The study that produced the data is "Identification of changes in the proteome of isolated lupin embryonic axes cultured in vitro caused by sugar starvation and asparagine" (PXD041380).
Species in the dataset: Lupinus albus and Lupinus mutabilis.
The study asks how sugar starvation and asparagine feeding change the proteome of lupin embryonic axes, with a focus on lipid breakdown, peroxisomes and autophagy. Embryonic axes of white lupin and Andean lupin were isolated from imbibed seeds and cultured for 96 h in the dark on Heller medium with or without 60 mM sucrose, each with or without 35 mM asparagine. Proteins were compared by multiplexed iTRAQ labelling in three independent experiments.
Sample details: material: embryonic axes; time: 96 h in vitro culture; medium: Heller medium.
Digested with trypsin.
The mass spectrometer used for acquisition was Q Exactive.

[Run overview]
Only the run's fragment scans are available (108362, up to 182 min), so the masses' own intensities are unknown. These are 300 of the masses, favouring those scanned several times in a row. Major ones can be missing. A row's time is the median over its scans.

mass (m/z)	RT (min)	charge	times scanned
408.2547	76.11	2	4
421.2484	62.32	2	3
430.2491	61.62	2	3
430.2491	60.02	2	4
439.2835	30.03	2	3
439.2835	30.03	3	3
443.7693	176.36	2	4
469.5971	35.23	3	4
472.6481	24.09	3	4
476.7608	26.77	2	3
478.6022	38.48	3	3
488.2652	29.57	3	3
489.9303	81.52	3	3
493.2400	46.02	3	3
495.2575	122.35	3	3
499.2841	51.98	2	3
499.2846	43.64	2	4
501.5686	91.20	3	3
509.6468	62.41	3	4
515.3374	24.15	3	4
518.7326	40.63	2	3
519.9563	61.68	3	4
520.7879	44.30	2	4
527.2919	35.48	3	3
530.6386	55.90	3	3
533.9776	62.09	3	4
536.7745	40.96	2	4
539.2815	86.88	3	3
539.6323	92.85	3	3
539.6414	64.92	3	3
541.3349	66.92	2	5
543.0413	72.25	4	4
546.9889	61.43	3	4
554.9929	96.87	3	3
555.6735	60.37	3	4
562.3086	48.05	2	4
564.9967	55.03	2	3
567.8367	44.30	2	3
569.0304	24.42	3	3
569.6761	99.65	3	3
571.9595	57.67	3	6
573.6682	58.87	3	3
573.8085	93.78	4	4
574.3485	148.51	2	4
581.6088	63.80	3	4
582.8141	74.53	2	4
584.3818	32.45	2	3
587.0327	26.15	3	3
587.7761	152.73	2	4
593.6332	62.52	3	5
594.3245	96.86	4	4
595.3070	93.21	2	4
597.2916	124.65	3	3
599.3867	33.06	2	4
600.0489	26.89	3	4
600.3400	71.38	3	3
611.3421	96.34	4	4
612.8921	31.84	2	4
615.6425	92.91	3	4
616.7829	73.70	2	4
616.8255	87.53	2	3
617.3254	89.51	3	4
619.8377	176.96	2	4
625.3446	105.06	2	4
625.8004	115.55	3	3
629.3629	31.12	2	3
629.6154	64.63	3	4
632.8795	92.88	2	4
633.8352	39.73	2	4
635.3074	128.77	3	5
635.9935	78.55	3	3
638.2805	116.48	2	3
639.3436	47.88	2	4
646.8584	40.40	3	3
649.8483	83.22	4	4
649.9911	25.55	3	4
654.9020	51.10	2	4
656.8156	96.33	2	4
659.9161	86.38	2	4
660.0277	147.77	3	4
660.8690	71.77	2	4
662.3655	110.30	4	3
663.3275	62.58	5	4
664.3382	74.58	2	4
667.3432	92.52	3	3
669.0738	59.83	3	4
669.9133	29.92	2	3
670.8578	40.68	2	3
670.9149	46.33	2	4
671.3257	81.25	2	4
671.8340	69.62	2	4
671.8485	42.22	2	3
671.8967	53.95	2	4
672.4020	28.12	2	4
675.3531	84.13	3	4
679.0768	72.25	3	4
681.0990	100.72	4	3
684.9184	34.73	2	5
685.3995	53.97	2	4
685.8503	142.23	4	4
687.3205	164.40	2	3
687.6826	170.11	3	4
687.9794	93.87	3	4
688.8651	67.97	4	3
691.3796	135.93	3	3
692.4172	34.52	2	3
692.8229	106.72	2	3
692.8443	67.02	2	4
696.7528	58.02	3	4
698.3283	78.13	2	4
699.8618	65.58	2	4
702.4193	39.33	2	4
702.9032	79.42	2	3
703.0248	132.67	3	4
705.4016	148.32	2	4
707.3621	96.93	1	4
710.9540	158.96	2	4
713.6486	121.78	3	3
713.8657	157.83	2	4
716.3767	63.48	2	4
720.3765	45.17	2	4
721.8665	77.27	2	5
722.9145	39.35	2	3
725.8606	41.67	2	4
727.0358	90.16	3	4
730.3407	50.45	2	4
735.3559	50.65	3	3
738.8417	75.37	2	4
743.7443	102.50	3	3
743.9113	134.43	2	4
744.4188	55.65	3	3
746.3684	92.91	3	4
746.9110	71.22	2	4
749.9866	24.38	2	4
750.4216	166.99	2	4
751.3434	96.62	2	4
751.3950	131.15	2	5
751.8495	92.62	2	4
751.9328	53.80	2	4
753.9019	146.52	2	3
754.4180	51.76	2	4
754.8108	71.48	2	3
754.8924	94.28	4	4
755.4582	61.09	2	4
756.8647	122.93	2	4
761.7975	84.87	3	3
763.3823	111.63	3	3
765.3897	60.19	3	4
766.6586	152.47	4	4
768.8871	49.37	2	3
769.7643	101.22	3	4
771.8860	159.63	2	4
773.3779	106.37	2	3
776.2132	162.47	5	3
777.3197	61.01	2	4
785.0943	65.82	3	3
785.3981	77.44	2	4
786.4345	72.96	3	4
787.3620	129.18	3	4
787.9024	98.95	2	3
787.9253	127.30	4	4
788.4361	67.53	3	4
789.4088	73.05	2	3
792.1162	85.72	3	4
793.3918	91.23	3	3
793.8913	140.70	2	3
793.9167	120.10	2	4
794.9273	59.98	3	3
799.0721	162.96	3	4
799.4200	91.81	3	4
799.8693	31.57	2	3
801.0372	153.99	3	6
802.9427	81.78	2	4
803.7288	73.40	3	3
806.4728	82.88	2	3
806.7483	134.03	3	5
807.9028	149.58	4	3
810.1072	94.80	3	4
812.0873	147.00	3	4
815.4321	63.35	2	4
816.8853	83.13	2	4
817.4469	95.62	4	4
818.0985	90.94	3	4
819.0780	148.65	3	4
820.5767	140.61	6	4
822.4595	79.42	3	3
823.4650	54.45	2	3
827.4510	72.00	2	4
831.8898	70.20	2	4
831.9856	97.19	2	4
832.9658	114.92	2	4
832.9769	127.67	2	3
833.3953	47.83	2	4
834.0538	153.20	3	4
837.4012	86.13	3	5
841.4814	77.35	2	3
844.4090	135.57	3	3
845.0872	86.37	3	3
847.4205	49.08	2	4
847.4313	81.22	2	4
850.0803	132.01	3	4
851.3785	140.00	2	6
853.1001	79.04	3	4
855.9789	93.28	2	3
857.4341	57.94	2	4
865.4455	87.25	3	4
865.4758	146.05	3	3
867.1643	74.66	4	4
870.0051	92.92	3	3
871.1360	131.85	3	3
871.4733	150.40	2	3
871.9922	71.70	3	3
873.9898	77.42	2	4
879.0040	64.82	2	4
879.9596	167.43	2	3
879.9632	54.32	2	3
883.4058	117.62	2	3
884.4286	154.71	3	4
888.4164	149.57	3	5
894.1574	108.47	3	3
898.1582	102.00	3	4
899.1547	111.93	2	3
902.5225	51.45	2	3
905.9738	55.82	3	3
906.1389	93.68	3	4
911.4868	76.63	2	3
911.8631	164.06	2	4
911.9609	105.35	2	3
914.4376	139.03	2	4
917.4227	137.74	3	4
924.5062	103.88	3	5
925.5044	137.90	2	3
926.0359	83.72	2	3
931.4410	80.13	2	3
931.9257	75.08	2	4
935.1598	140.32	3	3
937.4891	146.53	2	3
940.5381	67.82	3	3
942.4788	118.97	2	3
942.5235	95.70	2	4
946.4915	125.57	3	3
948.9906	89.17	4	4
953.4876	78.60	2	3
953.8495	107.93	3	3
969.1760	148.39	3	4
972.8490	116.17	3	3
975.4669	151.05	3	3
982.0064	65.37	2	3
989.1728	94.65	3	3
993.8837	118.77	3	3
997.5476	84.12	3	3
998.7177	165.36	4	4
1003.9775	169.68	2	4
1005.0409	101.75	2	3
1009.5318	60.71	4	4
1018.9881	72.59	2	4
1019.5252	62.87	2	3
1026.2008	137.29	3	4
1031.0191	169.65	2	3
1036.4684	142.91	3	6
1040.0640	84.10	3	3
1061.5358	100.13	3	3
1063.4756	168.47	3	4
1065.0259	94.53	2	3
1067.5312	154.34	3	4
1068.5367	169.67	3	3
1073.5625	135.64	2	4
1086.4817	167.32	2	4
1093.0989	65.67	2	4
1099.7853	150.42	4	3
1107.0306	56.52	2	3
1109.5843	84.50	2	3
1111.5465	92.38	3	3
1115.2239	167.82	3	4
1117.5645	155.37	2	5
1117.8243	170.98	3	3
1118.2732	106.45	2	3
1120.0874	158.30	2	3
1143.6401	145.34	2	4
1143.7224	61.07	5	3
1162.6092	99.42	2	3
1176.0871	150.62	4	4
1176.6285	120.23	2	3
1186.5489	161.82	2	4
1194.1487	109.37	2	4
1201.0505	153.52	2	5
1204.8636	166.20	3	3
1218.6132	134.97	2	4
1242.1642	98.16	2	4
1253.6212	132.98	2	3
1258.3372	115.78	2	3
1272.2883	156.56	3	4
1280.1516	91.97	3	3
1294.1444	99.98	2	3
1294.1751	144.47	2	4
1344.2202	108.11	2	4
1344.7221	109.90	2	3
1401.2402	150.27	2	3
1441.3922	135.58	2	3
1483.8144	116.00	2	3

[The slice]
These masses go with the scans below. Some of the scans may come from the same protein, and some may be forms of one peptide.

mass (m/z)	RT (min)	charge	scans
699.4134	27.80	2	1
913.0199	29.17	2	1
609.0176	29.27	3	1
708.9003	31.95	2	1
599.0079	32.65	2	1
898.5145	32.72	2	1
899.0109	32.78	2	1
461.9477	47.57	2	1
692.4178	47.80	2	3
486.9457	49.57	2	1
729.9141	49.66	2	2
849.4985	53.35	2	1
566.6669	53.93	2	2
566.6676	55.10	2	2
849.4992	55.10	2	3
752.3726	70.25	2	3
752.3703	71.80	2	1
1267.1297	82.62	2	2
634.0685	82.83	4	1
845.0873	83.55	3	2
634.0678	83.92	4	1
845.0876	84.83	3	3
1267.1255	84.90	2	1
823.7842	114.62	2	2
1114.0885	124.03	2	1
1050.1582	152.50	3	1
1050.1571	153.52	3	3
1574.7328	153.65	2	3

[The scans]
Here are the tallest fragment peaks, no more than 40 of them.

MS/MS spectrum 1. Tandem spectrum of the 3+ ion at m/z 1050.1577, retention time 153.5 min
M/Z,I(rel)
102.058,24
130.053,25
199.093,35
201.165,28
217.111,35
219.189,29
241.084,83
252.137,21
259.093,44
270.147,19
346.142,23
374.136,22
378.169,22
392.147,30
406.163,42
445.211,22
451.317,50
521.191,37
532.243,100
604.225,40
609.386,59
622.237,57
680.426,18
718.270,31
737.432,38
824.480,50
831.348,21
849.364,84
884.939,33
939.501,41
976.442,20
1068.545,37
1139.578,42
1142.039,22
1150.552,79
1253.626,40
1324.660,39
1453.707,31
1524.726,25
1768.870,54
First choice: (+42.01)-SEFDTNIPTAFDPFAEANAEDSGAGTK(+304.21) (0.99)
Marked peaks: b2-H2O+ 241.084; b2+ 259.093; int PTA 270.147; int EFD-H2O 374.136; a3+ 378.169; int EFD 392.147; b3+ 406.163; int PFAE 445.211; y1+ 451.317; b4+ 521.191; int PTAFD 532.243; b5-H2O+ 604.225; y3+ 609.386; b5+ 622.237; y4+ 680.426; b6-H2O+ 718.270; y5+ 737.432; y6+ 824.480; b7-H2O+ 831.348; b7+ 849.364; y15++ 884.939; y7+ 939.501; y8+ 1068.545; y9+ 1139.578; y20-NH3++ 1142.039; y20++ 1150.552; y10+ 1253.626; y11+ 1324.660; y12+ 1453.707; y13+ 1524.726; y15+ 1768.870

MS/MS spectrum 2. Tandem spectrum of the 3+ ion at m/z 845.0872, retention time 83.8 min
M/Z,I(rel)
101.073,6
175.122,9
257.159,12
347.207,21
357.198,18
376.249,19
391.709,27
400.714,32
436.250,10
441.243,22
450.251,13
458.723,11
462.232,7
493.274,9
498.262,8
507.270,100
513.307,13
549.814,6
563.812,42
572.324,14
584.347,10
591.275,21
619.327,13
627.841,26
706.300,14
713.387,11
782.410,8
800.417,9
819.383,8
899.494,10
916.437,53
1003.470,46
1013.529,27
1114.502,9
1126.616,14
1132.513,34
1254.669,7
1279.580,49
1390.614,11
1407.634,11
First choice: (+304.21)-AHAESVNLQFESPLDEDTAR (0.99)
Marked peaks: y1+ 175.122; b2++ 257.159; y3+ 347.207; b4++ 357.198; b1+ 376.249; b5-H2O++ 391.709; b5++ 400.714; b6-H2O++ 441.243; b6++ 450.251; y8++ 458.723; y4+ 462.232; b7-H2O++ 498.262; b7++ 507.270; b2+ 513.307; b8++ 563.812; b3+ 584.347; y5+ 591.275; b9-NH3++ 619.327; b9++ 627.841; y6+ 706.300; b4+ 713.387; b5-H2O+ 782.410; b5+ 800.417; y7+ 819.383; b6+ 899.494; y8+ 916.437; y9+ 1003.470; b7+ 1013.529; y10-H2O+ 1114.502; b8+ 1126.616; y10+ 1132.513; b9+ 1254.669; y11+ 1279.580; y12-NH3+ 1390.614; y12+ 1407.634

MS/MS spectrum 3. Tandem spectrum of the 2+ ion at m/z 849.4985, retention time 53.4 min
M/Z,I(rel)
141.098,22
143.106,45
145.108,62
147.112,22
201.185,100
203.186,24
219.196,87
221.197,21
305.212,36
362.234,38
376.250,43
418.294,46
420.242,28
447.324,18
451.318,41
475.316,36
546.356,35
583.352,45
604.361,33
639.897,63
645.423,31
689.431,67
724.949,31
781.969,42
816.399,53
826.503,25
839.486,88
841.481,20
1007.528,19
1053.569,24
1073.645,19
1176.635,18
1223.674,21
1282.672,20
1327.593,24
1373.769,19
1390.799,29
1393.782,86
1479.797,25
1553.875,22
First choice: (+304.21)-GIAVSSVEEAK(+304.21) (0.99)
Marked peaks: cleaved tag 305.212; b1+ 362.234; a2+ 447.324; y1+ 451.318; b2+ 475.316; b3+ 546.356; b4+ 645.423; y7+ 1053.569; b9+ 1176.635; y9+ 1223.674

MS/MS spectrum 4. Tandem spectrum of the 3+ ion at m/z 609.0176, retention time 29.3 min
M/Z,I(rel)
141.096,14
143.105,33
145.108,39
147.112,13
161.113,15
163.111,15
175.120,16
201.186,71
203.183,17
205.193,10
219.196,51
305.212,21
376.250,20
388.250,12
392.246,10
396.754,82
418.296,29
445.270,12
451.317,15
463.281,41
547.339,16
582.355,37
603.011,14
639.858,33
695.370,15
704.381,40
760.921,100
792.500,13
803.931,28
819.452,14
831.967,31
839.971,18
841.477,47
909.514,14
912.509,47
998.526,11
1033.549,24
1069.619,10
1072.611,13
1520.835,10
First choice: (+304.21)-LEGTNVDQGK(+304.21)R (0.98)
Marked peaks: y1+ 175.120; cleaved tag 305.212; y4++ 396.754; b1+ 418.296; b2+ 547.339; p-H2O+++ 603.011; y9++ 639.858; y10-H2O++ 695.370; y10++ 704.381; y4+ 792.500; b5+ 819.452; b7+ 1033.549

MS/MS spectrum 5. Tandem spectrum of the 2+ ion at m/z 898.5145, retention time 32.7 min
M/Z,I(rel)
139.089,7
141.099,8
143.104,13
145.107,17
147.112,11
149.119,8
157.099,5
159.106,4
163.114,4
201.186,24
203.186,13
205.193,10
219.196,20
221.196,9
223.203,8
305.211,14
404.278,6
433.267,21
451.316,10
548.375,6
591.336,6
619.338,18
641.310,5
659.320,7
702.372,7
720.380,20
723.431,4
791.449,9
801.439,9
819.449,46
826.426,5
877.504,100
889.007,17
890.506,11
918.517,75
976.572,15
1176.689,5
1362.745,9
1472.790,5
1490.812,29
First choice: (+304.21)-QGETVVPGGTGGK(+304.21) picked at isotope +1 (0.99)
Marked peaks: cleaved tag 305.211; b1+ 433.267; y1+ 451.316; a3+ 591.336; b3+ 619.338; b4-H2O+ 702.372; b4+ 720.380; y5+ 723.431; b5-H2O+ 801.439; b5+ 819.449; y7+ 877.504; p-H2O++ 889.007; b6+ 918.517; y8+ 976.572; y10+ 1176.689; y12+ 1362.745

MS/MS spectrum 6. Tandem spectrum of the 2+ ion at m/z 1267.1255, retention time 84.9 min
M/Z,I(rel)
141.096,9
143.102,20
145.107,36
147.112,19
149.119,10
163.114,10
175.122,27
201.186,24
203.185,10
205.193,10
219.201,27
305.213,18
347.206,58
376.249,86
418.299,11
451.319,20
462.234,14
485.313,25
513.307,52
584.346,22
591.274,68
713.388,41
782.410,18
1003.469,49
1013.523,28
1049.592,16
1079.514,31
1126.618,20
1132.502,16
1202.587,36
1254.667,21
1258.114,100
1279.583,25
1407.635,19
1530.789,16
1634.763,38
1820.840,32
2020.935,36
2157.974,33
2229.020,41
Same neutral mass as scan 2, in a different charge state. Shared peaks include that scan's y1+, y3+, y4+, y5+, y9+, y10+, y11+ and y12+.
First choice: (+304.21)-AHAESVNLQFESPLDEDTAR (0.99)
Marked peaks: y1+ 175.122; cleaved tag 305.213; y3+ 347.206; b1+ 376.249; y4+ 462.234; a2+ 485.313; b2+ 513.307; b3+ 584.346; y5+ 591.274; b4+ 713.388; b5-H2O+ 782.410; y9+ 1003.469; b7+ 1013.523; y19++ 1079.514; b8+ 1126.618; y10+ 1132.502; b9+ 1254.667; p-H2O++ 1258.114; y11+ 1279.583; y12+ 1407.635; b11+ 1530.789; y14+ 1634.763; y16+ 1820.840; y18+ 2020.935; y19+ 2157.974

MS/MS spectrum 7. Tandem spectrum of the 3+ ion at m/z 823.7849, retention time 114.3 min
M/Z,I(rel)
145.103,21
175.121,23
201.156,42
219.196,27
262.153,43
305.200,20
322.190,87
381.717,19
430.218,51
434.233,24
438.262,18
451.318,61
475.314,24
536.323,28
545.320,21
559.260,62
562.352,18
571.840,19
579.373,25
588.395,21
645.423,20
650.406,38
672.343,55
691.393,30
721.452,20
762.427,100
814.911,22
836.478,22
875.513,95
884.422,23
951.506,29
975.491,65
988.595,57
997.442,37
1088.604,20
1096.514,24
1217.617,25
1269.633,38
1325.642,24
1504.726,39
First choice: (+304.21)-ESGLALITAEDLDDAAQK(+304.21) picked at isotope +1 (0.99)
Marked peaks: y1+ 451.318; y2-NH3+ 562.352; y2+ 579.373; b4+ 691.393; y4+ 721.452; b5+ 762.427; y5+ 836.478; b6+ 875.513; y6+ 951.506; b7+ 988.595

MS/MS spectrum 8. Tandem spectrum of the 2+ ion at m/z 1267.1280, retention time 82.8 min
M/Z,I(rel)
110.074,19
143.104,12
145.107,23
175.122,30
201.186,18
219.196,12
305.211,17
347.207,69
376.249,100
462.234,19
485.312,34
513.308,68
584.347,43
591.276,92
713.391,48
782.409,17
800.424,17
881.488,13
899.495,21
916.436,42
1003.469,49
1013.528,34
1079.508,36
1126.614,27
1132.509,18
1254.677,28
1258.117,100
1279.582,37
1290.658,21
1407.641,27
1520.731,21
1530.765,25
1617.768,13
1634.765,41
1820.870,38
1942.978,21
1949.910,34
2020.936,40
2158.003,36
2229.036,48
Same neutral mass as scan 2, in a different charge state. Shared peaks include scan 2's y3+, y4+, y5+, y8+, y9+, y10+, y11+ and y12+.
First choice: (+304.21)-AHAESVNLQFESPLDEDTAR (0.99)
Marked peaks: imm. H 110.074; y1+ 175.122; cleaved tag 305.211; y3+ 347.207; b1+ 376.249; y4+ 462.234; a2+ 485.312; b2+ 513.308; b3+ 584.347; y5+ 591.276; b4+ 713.391; b5-H2O+ 782.409; b5+ 800.424; b6-H2O+ 881.488; b6+ 899.495; y8+ 916.436; y9+ 1003.469; b7+ 1013.528; y19++ 1079.508; b8+ 1126.614; y10+ 1132.509; b9+ 1254.677; p-H2O++ 1258.117; y11+ 1279.582; y12+ 1407.641; y13+ 1520.731; b11+ 1530.765; y14-NH3+ 1617.768; y14+ 1634.765; y16+ 1820.870; b15+ 1942.978; y17+ 1949.910; y18+ 2020.936; y19+ 2158.003

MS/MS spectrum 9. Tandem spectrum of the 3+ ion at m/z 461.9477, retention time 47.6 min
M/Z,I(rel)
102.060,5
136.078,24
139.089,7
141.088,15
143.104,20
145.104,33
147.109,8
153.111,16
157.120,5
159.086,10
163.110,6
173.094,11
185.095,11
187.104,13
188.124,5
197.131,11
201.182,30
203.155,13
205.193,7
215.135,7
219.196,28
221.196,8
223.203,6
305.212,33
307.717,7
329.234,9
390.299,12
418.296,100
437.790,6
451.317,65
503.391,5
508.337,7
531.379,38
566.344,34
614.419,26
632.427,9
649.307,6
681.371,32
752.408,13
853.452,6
First choice: (+304.21)-ILTADDK(+304.21) (0.95)
Marked peaks: cleaved tag 305.212; a1+ 390.299; b1+ 418.296; y1+ 451.317; b2+ 531.379; y2+ 566.344; b3-H2O+ 614.419; b3+ 632.427; y3+ 681.371; y4+ 752.408; y5+ 853.452

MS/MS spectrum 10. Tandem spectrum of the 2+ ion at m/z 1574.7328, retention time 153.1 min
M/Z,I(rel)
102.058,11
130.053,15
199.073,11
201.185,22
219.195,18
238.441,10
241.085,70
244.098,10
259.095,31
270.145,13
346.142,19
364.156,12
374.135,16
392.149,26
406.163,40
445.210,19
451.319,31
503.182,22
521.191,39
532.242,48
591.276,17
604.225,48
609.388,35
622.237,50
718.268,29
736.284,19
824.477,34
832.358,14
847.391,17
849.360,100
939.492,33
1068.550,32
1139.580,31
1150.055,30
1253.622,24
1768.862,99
Same neutral mass as scan 1, in a different charge state and at about the same time. Recurring here: that scan's y1+, y3+, y6+, y7+, y8+, y9+, y10+ and y15+.
First choice: (+42.01)-SEFDTNIPTAFDPFAEANAEDSGAGTK(+304.21) (0.99)
Marked peaks: b2-H2O+ 241.085; b2+ 259.095; int PTA 270.145; int EFD-H2O 374.135; int EFD 392.149; b3+ 406.163; int PFAE 445.210; y1+ 451.319; b4-H2O+ 503.182; b4+ 521.191; int PTAFD 532.242; b5-H2O+ 604.225; y3+ 609.388; b5+ 622.237; b6-H2O+ 718.268; b6+ 736.284; y6+ 824.477; b7+ 849.360; y7+ 939.492; y8+ 1068.550; y9+ 1139.580; y10+ 1253.622; y15+ 1768.862

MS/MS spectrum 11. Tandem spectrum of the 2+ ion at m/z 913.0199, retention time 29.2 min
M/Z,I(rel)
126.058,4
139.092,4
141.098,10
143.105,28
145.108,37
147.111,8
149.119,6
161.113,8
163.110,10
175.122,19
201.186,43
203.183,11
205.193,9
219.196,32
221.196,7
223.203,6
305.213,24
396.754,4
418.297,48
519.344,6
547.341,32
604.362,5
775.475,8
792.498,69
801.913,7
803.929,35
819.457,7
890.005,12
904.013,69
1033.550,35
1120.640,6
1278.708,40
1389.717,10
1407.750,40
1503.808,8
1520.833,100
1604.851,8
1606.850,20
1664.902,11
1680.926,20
The same neutral mass as scan 4, at another charge and at about the same time. Recurring here: that scan's b1+, b2+, b5+, b7+, y1+ and y4+.
First choice: (+304.21)-LEGTNVDQGK(+304.21)R (0.99)
Marked peaks: y1+ 175.122; cleaved tag 305.213; b1+ 418.297; a2+ 519.344; b2+ 547.341; b3+ 604.362; y4-NH3+ 775.475; y4+ 792.498; b5+ 819.457; p-H2O++ 904.013; b7+ 1033.550; y7+ 1120.640; y9+ 1278.708; y10+ 1407.750

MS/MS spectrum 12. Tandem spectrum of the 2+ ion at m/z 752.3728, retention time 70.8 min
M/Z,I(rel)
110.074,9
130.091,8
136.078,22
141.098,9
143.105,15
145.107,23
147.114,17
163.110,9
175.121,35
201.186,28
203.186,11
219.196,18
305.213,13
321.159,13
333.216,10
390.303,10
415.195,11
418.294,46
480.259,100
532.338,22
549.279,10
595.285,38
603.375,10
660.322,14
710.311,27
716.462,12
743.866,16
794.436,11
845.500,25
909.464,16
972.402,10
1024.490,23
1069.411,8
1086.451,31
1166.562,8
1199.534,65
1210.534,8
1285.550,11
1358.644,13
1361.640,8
First choice: (+304.21)-LNFDDN(+0.98)AAYR (0.99)
Marked peaks: imm. Y 136.078; y1+ 175.121; cleaved tag 305.213; y2-NH3+ 321.159; a1+ 390.303; b1+ 418.294; y4+ 480.259; b2+ 532.338; y5+ 595.285; y6+ 710.311; p-NH3++ 743.866; b4+ 794.436; b5+ 909.464; y8+ 972.402; b6+ 1024.490; y9-NH3+ 1069.411; y9+ 1086.451; b8+ 1166.562

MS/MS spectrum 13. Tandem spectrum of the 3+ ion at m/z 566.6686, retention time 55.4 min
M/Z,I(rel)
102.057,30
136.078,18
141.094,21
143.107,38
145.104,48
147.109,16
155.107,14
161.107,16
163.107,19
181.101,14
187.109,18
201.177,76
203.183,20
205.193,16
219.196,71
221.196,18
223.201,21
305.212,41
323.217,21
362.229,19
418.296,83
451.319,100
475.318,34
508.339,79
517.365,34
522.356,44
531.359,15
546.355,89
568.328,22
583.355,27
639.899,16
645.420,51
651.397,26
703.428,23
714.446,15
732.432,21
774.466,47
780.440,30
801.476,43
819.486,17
Same neutral mass as scan 3, at another charge, but 2 min later. Shared peaks include that scan's b1+, b2+, b3+, b4+ and y1+.
First choice: (+304.21)-GIAVSSVEEAK(+304.21) (0.99)
Marked peaks: cleaved tag 305.212; b1+ 362.229; y1+ 451.319; b2+ 475.318; y2+ 522.356; b3+ 546.355; b4+ 645.420; y3+ 651.397; b5-H2O+ 714.446; y4+ 780.440; b6-H2O+ 801.476; b6+ 819.486

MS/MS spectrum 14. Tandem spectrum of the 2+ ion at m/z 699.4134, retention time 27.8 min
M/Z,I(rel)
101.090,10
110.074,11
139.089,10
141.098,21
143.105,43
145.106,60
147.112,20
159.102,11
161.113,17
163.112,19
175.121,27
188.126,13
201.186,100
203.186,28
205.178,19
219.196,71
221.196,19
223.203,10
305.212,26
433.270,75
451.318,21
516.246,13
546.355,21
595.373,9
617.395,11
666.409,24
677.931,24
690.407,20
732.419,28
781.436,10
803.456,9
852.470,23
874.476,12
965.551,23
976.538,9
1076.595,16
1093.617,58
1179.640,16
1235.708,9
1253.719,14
First choice: (+304.21)-QIADASGK(+304.21) (0.99)
Marked peaks: cleaved tag 305.212; b1+ 433.270; y1+ 451.318; b2+ 546.355; y3+ 595.373; b3+ 617.395; y4+ 666.409; p-H2O++ 690.407; b4+ 732.419; y5+ 781.436; b5+ 803.456; y6+ 852.470; y7+ 965.551

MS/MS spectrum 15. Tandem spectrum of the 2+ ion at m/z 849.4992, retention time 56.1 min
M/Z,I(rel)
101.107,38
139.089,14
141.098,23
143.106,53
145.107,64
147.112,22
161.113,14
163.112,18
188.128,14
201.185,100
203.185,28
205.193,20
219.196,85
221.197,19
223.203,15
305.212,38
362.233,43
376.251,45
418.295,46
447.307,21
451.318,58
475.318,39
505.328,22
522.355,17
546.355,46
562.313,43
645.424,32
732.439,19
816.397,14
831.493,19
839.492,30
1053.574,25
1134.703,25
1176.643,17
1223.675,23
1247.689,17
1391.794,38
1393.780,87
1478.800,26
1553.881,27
Same neutral mass as scan 13, at another charge. Shared peaks include scan 13's b1+, b2+, b3+, b4+, y1+ and y2+.
First choice: (+304.21)-GIAVSSVEEAK(+304.21) (0.99)
Marked peaks: cleaved tag 305.212; b1+ 362.233; y1+ 451.318; b2+ 475.318; y2-NH3+ 505.328; y2+ 522.355; b3+ 546.355; b4+ 645.424; y7+ 1053.574; b9+ 1176.643; y9+ 1223.675; b10+ 1247.689

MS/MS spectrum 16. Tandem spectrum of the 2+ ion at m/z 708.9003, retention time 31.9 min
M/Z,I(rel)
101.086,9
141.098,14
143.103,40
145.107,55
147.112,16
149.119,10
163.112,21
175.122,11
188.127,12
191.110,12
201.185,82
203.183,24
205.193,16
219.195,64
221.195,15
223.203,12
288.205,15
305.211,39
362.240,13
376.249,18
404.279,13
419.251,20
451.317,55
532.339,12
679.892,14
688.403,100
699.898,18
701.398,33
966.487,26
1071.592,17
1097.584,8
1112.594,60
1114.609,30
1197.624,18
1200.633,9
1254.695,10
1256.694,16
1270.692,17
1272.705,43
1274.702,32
First choice: (+304.21)-GGLSTMDK(+304.21) (0.90)
Marked peaks: cleaved tag 305.211; b2+ 419.251; y1+ 451.317; b3+ 532.339; p-H2O++ 699.898; b7+ 966.487

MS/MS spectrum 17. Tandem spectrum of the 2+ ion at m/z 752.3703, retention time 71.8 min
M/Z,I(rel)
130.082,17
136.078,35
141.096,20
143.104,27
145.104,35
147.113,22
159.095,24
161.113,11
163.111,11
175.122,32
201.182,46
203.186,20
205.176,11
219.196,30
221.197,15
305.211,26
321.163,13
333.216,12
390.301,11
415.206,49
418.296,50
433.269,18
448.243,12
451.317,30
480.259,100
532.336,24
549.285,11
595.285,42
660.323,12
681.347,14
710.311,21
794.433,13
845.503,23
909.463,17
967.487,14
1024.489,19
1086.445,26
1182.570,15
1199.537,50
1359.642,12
The same precursor as scan 12. Shared peaks include that scan's b4+, b5+, b6+, y1+, y4+, y5+, y6+ and y9+.
First choice: (+304.21)-LNFDDN(+0.98)AAYR (0.99)
Marked peaks: imm. Y 136.078; y1+ 175.122; cleaved tag 305.211; a1+ 390.301; b1+ 418.296; y4+ 480.259; b2+ 532.336; y5+ 595.285; y6+ 710.311; b4+ 794.433; b5+ 909.463; b6+ 1024.489; y9+ 1086.445

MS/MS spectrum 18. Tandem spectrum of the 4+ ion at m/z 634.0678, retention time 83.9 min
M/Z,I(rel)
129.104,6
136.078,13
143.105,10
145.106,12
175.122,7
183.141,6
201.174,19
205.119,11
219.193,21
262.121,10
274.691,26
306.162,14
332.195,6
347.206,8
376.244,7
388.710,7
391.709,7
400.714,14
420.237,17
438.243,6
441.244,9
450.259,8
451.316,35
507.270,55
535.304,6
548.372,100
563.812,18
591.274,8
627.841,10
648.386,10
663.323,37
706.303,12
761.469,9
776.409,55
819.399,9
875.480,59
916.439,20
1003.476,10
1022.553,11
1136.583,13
Same neutral mass as scan 8, in a different charge state. Shared peaks include that scan's b1+, y1+, y3+, y5+, y8+ and y9+.
First choice: (+304.21)-AHAESVNLQFESPLDEDTAR (0.99)
Marked peaks: y1+ 175.122; y3+ 347.206; b1+ 376.244; b5-H2O++ 391.709; b5++ 400.714; b6-H2O++ 441.244; b7++ 507.270; b8++ 563.812; y5+ 591.274; b9++ 627.841; y6+ 706.303; y7+ 819.399; y8+ 916.439; y9+ 1003.476

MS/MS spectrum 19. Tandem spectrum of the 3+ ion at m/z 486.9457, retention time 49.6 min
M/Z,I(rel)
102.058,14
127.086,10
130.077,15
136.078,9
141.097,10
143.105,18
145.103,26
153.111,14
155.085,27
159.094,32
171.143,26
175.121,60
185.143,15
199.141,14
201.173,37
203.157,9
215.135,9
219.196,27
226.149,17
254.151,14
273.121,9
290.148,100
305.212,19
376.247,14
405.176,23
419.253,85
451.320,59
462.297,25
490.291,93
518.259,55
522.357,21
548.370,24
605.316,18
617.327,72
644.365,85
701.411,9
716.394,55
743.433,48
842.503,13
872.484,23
First choice: (+304.21)-NAPGVVVIDDR (0.99)
Marked peaks: y1+ 175.121; int PGV 254.151; y2-NH3+ 273.121; y2+ 290.148; cleaved tag 305.212; y3+ 405.176; b1+ 419.253; a2+ 462.297; b2+ 490.291; y4+ 518.259; y5+ 617.327; b4+ 644.365; y6+ 716.394; b5+ 743.433; b6+ 842.503; y8+ 872.484

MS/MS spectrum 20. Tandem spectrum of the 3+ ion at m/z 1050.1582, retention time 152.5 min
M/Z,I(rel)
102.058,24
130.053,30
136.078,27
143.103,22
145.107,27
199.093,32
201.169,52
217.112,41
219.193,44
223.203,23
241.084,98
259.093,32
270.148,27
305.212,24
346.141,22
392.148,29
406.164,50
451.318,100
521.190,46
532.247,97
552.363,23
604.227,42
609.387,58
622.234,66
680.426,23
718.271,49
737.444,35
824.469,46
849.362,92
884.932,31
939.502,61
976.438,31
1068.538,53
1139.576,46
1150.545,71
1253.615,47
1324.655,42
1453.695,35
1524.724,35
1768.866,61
The same precursor as scan 1. Recurring here: that scan's y9+, y10+, y11+, y12+, y13+, y15+, y15++ and y20++.
First choice: (+42.01)-SEFDTNIPTAFDPFAEANAEDSGAGTK(+304.21) (0.99)
Marked peaks: b2-H2O+ 241.084; b2+ 259.093; cleaved tag 305.212; b3+ 406.164; y1+ 451.318; b4+ 521.190; y2+ 552.363; b5-H2O+ 604.227; y3+ 609.387; b5+ 622.234; y4+ 680.426; b6-H2O+ 718.271; y5+ 737.444; y6+ 824.469; b7+ 849.362; y15++ 884.932; y7+ 939.502; y8+ 1068.538; y9+ 1139.576; y20++ 1150.545; y10+ 1253.615; y11+ 1324.655; y12+ 1453.695; y13+ 1524.724; y15+ 1768.866

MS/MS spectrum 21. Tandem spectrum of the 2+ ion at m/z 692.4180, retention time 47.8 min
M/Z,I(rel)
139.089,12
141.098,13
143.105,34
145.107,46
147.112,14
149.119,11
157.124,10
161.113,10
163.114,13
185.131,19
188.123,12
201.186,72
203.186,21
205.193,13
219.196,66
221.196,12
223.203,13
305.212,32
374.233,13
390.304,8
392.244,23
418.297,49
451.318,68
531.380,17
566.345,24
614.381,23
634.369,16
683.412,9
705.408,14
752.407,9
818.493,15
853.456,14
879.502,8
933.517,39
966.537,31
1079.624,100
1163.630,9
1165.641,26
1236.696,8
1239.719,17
The same neutral mass as scan 9, at another charge and at about the same time. The peaks in common include scan 9's b1+, b2+, y1+, y2+, y4+ and y5+.
First choice: (+304.21)-ILTADDK(+304.21) (0.95)
Marked peaks: cleaved tag 305.212; a1+ 390.304; b1+ 418.297; y1+ 451.318; b2+ 531.380; y2+ 566.345; p-H2O++ 683.412; y4+ 752.407; b5+ 818.493; y5+ 853.456; b6+ 933.517; y6+ 966.537

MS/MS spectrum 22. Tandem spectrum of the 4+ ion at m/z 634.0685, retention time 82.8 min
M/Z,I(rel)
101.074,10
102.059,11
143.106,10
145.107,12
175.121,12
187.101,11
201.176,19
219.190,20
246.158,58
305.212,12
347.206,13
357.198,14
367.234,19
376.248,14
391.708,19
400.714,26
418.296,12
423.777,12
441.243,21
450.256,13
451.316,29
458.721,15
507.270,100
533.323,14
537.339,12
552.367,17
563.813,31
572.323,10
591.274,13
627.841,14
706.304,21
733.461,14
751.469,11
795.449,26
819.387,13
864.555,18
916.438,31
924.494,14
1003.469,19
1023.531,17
Same precursor as scan 18. Shared peaks include that scan's b9++, y1+, y3+, y5+, y6+, y7+, y8+ and y9+.
First choice: (+304.21)-AHAESVNLQFESPLDEDTAR (0.99)
Marked peaks: y1+ 175.121; y2+ 246.158; cleaved tag 305.212; y3+ 347.206; b4++ 357.198; b1+ 376.248; b5-H2O++ 391.708; b5++ 400.714; b6-H2O++ 441.243; y8++ 458.721; b7++ 507.270; b8++ 563.813; y5+ 591.274; b9++ 627.841; y6+ 706.304; y7+ 819.387; y8+ 916.438; y9+ 1003.469

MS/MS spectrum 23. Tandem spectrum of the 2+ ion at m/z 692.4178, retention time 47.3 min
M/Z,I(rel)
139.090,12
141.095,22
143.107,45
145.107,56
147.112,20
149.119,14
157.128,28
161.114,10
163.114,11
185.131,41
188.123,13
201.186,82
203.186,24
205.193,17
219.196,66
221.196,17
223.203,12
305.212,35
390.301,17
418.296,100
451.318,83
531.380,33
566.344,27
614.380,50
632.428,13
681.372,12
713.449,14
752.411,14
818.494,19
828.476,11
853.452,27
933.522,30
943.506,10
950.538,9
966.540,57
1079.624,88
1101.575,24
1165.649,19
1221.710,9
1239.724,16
Same neutral mass as scan 9, in a different charge state and at about the same time. Shared peaks include scan 9's b1+, b2+, b3+, y1+, y2+, y3+, y4+ and y5+.
First choice: (+304.21)-ILTADDK(+304.21) (0.95)
Marked peaks: cleaved tag 305.212; a1+ 390.301; b1+ 418.296; y1+ 451.318; b2+ 531.380; y2+ 566.344; b3+ 632.428; y3+ 681.372; y4+ 752.411; b5+ 818.494; y5+ 853.452; b6+ 933.522; y6+ 966.540

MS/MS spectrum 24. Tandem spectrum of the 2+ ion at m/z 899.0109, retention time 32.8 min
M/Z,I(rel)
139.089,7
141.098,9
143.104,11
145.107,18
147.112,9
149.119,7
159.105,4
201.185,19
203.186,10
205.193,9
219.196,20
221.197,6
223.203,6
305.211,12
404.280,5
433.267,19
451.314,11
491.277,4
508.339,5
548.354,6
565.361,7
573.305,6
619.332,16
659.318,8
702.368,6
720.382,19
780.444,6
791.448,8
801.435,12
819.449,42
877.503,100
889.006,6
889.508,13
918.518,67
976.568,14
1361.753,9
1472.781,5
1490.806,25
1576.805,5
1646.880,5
First choice: (+304.21)-QGETVVPGGTGGK(+304.21) picked at isotope +2 (0.99)
Marked peaks: cleaved tag 305.211; b1+ 433.267; y1+ 451.314; y2+ 508.339; y3+ 565.361; b3+ 619.332; b4-H2O+ 702.368; b4+ 720.382; y6+ 780.444; b5-H2O+ 801.435; b5+ 819.449; y7+ 877.503; p-H2O++ 889.006; p-NH3++ 889.508; b6+ 918.518; y8+ 976.568

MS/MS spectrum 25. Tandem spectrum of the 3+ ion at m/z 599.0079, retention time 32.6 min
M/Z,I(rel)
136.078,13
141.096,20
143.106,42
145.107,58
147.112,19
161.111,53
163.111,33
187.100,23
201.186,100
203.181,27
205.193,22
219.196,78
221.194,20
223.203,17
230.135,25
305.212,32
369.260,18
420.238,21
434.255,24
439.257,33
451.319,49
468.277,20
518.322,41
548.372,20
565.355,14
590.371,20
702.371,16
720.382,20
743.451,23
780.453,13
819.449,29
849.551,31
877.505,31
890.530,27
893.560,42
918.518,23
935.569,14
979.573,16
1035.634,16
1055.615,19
First choice: (+304.21)-QGETVVPGGTGGK(+304.21) (0.99)
Marked peaks: cleaved tag 305.212; y7++ 439.257; y1+ 451.319; y3+ 565.355; b4-H2O+ 702.371; b4+ 720.382; y6+ 780.453; b5+ 819.449; y7+ 877.505; a6+ 890.530; b6+ 918.518

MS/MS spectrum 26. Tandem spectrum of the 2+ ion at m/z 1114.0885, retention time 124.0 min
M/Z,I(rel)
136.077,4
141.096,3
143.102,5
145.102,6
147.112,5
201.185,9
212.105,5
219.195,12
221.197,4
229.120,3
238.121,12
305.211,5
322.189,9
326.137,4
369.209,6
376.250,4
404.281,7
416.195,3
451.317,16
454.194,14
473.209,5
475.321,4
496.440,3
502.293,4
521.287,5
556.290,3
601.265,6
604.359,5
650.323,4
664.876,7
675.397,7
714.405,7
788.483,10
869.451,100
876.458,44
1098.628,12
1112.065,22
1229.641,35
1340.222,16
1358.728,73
First choice: unassigned

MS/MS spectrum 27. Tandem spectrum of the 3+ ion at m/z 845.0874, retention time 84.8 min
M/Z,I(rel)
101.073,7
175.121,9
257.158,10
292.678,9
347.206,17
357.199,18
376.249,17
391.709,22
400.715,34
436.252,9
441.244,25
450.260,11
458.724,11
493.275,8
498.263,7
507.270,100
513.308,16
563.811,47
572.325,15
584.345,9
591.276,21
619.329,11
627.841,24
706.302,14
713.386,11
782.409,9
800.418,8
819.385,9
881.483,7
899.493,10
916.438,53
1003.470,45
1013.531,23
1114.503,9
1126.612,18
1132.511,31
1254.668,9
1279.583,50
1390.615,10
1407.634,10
Same precursor as scan 2. The peaks in common include scan 2's y6+, y7+, y8+, y8++, y9+, y10+, y11+ and y12+.
First choice: (+304.21)-AHAESVNLQFESPLDEDTAR (0.99)
Marked peaks: y1+ 175.121; b2++ 257.158; b3++ 292.678; y3+ 347.206; b4++ 357.199; b1+ 376.249; b5-H2O++ 391.709; b5++ 400.715; b6-H2O++ 441.244; y8++ 458.724; b7-H2O++ 498.263; b7++ 507.270; b2+ 513.308; b8++ 563.811; b3+ 584.345; y5+ 591.276; b9-NH3++ 619.329; b9++ 627.841; y6+ 706.302; b4+ 713.386; b5-H2O+ 782.409; b5+ 800.418; y7+ 819.385; b6-H2O+ 881.483; b6+ 899.493; y8+ 916.438; y9+ 1003.470; b7+ 1013.531; y10-H2O+ 1114.503; b8+ 1126.612; y10+ 1132.511; b9+ 1254.668; y11+ 1279.583; y12-NH3+ 1390.615; y12+ 1407.634

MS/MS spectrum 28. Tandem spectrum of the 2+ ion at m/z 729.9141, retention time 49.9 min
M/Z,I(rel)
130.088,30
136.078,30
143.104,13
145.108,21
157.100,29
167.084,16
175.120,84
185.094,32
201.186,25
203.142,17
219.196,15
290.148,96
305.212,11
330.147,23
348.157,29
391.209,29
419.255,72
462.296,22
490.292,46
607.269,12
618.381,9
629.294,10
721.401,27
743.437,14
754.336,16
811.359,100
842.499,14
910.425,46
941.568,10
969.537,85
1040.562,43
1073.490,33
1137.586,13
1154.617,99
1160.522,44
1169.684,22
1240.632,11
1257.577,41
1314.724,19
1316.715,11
Same neutral mass as scan 19, in a different charge state and at about the same time. The peaks in common include that scan's b1+, b2+, b5+, b6+, y1+ and y2+.
First choice: (+304.21)-NAPGVVVIDDR (0.99)
Marked peaks: y1+ 175.120; y2+ 290.148; cleaved tag 305.212; b1+ 419.255; a2+ 462.296; b2+ 490.292; p-NH3++ 721.401; b5+ 743.437; b6+ 842.499; b7+ 941.568; y9+ 969.537; y10+ 1040.562; b9+ 1169.684

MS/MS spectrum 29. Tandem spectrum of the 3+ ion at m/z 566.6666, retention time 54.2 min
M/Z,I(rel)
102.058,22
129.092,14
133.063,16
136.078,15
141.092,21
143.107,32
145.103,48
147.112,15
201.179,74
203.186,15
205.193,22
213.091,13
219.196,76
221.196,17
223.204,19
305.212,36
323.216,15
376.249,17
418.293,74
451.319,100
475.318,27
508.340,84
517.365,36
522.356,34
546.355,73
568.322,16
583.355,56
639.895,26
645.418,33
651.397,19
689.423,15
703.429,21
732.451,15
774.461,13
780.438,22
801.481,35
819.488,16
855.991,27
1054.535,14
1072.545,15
Same neutral mass as scan 3, at another charge. Shared peaks include scan 3's b2+, b3+, b4+ and y1+.
First choice: (+304.21)-GIAVSSVEEAK(+304.21) (0.98)
Marked peaks: cleaved tag 305.212; y1+ 451.319; b2+ 475.318; y2+ 522.356; b3+ 546.355; b4+ 645.418; y3+ 651.397; b5+ 732.451; y4+ 780.438; b6-H2O+ 801.481; b6+ 819.488

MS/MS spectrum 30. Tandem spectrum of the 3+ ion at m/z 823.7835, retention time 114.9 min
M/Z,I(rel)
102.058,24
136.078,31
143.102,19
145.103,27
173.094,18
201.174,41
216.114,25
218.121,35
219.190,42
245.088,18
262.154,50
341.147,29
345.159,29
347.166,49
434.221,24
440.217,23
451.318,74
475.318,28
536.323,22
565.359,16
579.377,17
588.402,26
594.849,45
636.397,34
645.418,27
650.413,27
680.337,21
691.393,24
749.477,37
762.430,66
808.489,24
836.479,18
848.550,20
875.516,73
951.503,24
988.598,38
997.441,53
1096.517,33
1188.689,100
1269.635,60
First choice: (+304.21)-ESGLALITAEDLDDAAQK(+304.21) picked at isotope +1 (0.99)
Marked peaks: y1+ 451.318; y2+ 579.377; y3+ 650.413; b4+ 691.393; b5+ 762.430; y5+ 836.479; b6+ 875.516; y6+ 951.503; b7+ 988.598

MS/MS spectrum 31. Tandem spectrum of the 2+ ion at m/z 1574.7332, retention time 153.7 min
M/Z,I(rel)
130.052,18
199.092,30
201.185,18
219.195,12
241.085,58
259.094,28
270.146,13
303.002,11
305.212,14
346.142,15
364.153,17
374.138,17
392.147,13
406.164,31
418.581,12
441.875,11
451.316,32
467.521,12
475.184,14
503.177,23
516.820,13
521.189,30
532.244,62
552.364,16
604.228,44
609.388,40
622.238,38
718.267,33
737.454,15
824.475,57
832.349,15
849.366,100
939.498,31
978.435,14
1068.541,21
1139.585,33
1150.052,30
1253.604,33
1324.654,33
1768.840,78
Same neutral mass as scan 1, in a different charge state and at about the same time. Shared peaks include that scan's y3+, y6+, y7+, y8+, y9+, y10+, y11+ and y15+.
First choice: (+42.01)-SEFDTNIPTAFDPFAEANAEDSGAGTK(+304.21) (0.99)
Marked peaks: b1+ 130.052; b2-H2O+ 241.085; b2+ 259.094; int PTA 270.146; cleaved tag 305.212; int FDT-H2O 346.142; int FDT 364.153; int EFD 392.147; b3+ 406.164; y1+ 451.316; b4-H2O+ 503.177; b4+ 521.189; int PTAFD 532.244; y2+ 552.364; b5-H2O+ 604.228; y3+ 609.388; b5+ 622.238; b6-H2O+ 718.267; y5+ 737.454; y6+ 824.475; b7-NH3+ 832.349; b7+ 849.366; y7+ 939.498; y8+ 1068.541; y9+ 1139.585; y10+ 1253.604; y11+ 1324.654; y15+ 1768.840

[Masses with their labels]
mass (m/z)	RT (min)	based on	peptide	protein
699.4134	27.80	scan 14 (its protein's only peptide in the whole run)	(+304.21)-QIADASGK(+304.21)	Putative chaperone DnaJ (A0A6A4NXM9) (rests on one peptide)
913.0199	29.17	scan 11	(+304.21)-LEGTNVDQGK(+304.21)R	Succinate--CoA ligase [ADP-forming] subunit beta, mitochondrial (A0A6A4R0Z8)
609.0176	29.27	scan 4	(+304.21)-LEGTNVDQGK(+304.21)R	Succinate--CoA ligase [ADP-forming] subunit beta, mitochondrial (A0A6A4R0Z8)
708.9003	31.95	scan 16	(+304.21)-GGLSTMDK(+304.21)	Uncharacterized protein (A0AAV1W6E5)
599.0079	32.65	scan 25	(+304.21)-QGETVVPGGTGGK(+304.21)	Uncharacterized protein (A0AAV1W6E5)
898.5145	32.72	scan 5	(+304.21)-QGETVVPGGTGGK(+304.21) picked at isotope +1	Uncharacterized protein (A0AAV1W6E5)
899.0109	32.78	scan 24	(+304.21)-QGETVVPGGTGGK(+304.21) picked at isotope +2	Uncharacterized protein (A0AAV1W6E5)
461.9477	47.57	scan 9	(+304.21)-ILTADDK(+304.21)	Succinate--CoA ligase [ADP-forming] subunit beta, mitochondrial (A0A6A4R0Z8)
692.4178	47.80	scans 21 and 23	(+304.21)-ILTADDK(+304.21)	Succinate--CoA ligase [ADP-forming] subunit beta, mitochondrial (A0A6A4R0Z8)
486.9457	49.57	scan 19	(+304.21)-NAPGVVVIDDR	aspartate-semialdehyde dehydrogenase (A0A6A4P4B1)
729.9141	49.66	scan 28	(+304.21)-NAPGVVVIDDR	aspartate-semialdehyde dehydrogenase (A0A6A4P4B1)
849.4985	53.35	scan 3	(+304.21)-GIAVSSVEEAK(+304.21)	Succinate--CoA ligase [ADP-forming] subunit beta, mitochondrial (A0A6A4R0Z8)
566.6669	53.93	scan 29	(+304.21)-GIAVSSVEEAK(+304.21)	Succinate--CoA ligase [ADP-forming] subunit beta, mitochondrial (A0A6A4R0Z8)
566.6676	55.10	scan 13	(+304.21)-GIAVSSVEEAK(+304.21)	Succinate--CoA ligase [ADP-forming] subunit beta, mitochondrial (A0A6A4R0Z8)
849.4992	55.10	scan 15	(+304.21)-GIAVSSVEEAK(+304.21)	Succinate--CoA ligase [ADP-forming] subunit beta, mitochondrial (A0A6A4R0Z8)
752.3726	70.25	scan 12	(+304.21)-LNFDDN(+0.98)AAYR	Succinate--CoA ligase [ADP-forming] subunit beta, mitochondrial (A0A6A4R0Z8)
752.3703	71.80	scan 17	(+304.21)-LNFDDN(+0.98)AAYR	Succinate--CoA ligase [ADP-forming] subunit beta, mitochondrial (A0A6A4R0Z8)
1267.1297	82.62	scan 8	(+304.21)-AHAESVNLQFESPLDEDTAR	aspartate-semialdehyde dehydrogenase (A0A6A4P4B1)
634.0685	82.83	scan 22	(+304.21)-AHAESVNLQFESPLDEDTAR	aspartate-semialdehyde dehydrogenase (A0A6A4P4B1)
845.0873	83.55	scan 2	(+304.21)-AHAESVNLQFESPLDEDTAR	aspartate-semialdehyde dehydrogenase (A0A6A4P4B1)
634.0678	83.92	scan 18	(+304.21)-AHAESVNLQFESPLDEDTAR	aspartate-semialdehyde dehydrogenase (A0A6A4P4B1)
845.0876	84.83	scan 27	(+304.21)-AHAESVNLQFESPLDEDTAR	aspartate-semialdehyde dehydrogenase (A0A6A4P4B1)
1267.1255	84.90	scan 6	(+304.21)-AHAESVNLQFESPLDEDTAR	aspartate-semialdehyde dehydrogenase (A0A6A4P4B1)
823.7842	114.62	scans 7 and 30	(+304.21)-ESGLALITAEDLDDAAQK(+304.21) picked at isotope +1	Succinate--CoA ligase [ADP-forming] subunit beta, mitochondrial (A0A6A4R0Z8)
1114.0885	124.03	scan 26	unassigned	-
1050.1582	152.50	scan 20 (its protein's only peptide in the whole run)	(+42.01)-SEFDTNIPTAFDPFAEANAEDSGAGTK(+304.21)	Putative eukaryotic translation initiation factor SUI1 (A0A6A5PHZ1) (rests on one peptide)
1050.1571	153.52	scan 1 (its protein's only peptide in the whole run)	(+42.01)-SEFDTNIPTAFDPFAEANAEDSGAGTK(+304.21)	Putative eukaryotic translation initiation factor SUI1 (A0A6A5PHZ1) (rests on one peptide)
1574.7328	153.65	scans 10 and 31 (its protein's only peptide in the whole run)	(+42.01)-SEFDTNIPTAFDPFAEANAEDSGAGTK(+304.21)	Putative eukaryotic translation initiation factor SUI1 (A0A6A5PHZ1) (rests on one peptide)

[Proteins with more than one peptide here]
- Scans 2, 6, 8, 18, 19, 22, 27 and 28: 2 peptides of aspartate-semialdehyde dehydrogenase (Lalb_Chr16g0387441, A0A6A4P4B1, Lupinus albus). These scans cover residues 281-300 and 305-315 of its 374 residues.
- Scans 3, 4, 7, 9, 11, 12, 13, 15, 17, 21, 23, 29 and 30: 5 peptides of Succinate--CoA ligase [ADP-forming] subunit beta, mitochondrial (Lalb_Chr02g0152651, A0A6A4R0Z8, Lupinus albus). These scans cover residues 49-59, 251-260, 339-345, 384-394 and 398-415 of its 421 residues.
- Scans 5, 16, 24 and 25: 2 peptides of Uncharacterized protein (LLUT_LOCUS5482, A0AAV1W6E5, Lupinus luteus). These scans cover residues 17-29 and 84-91 of its 112 residues.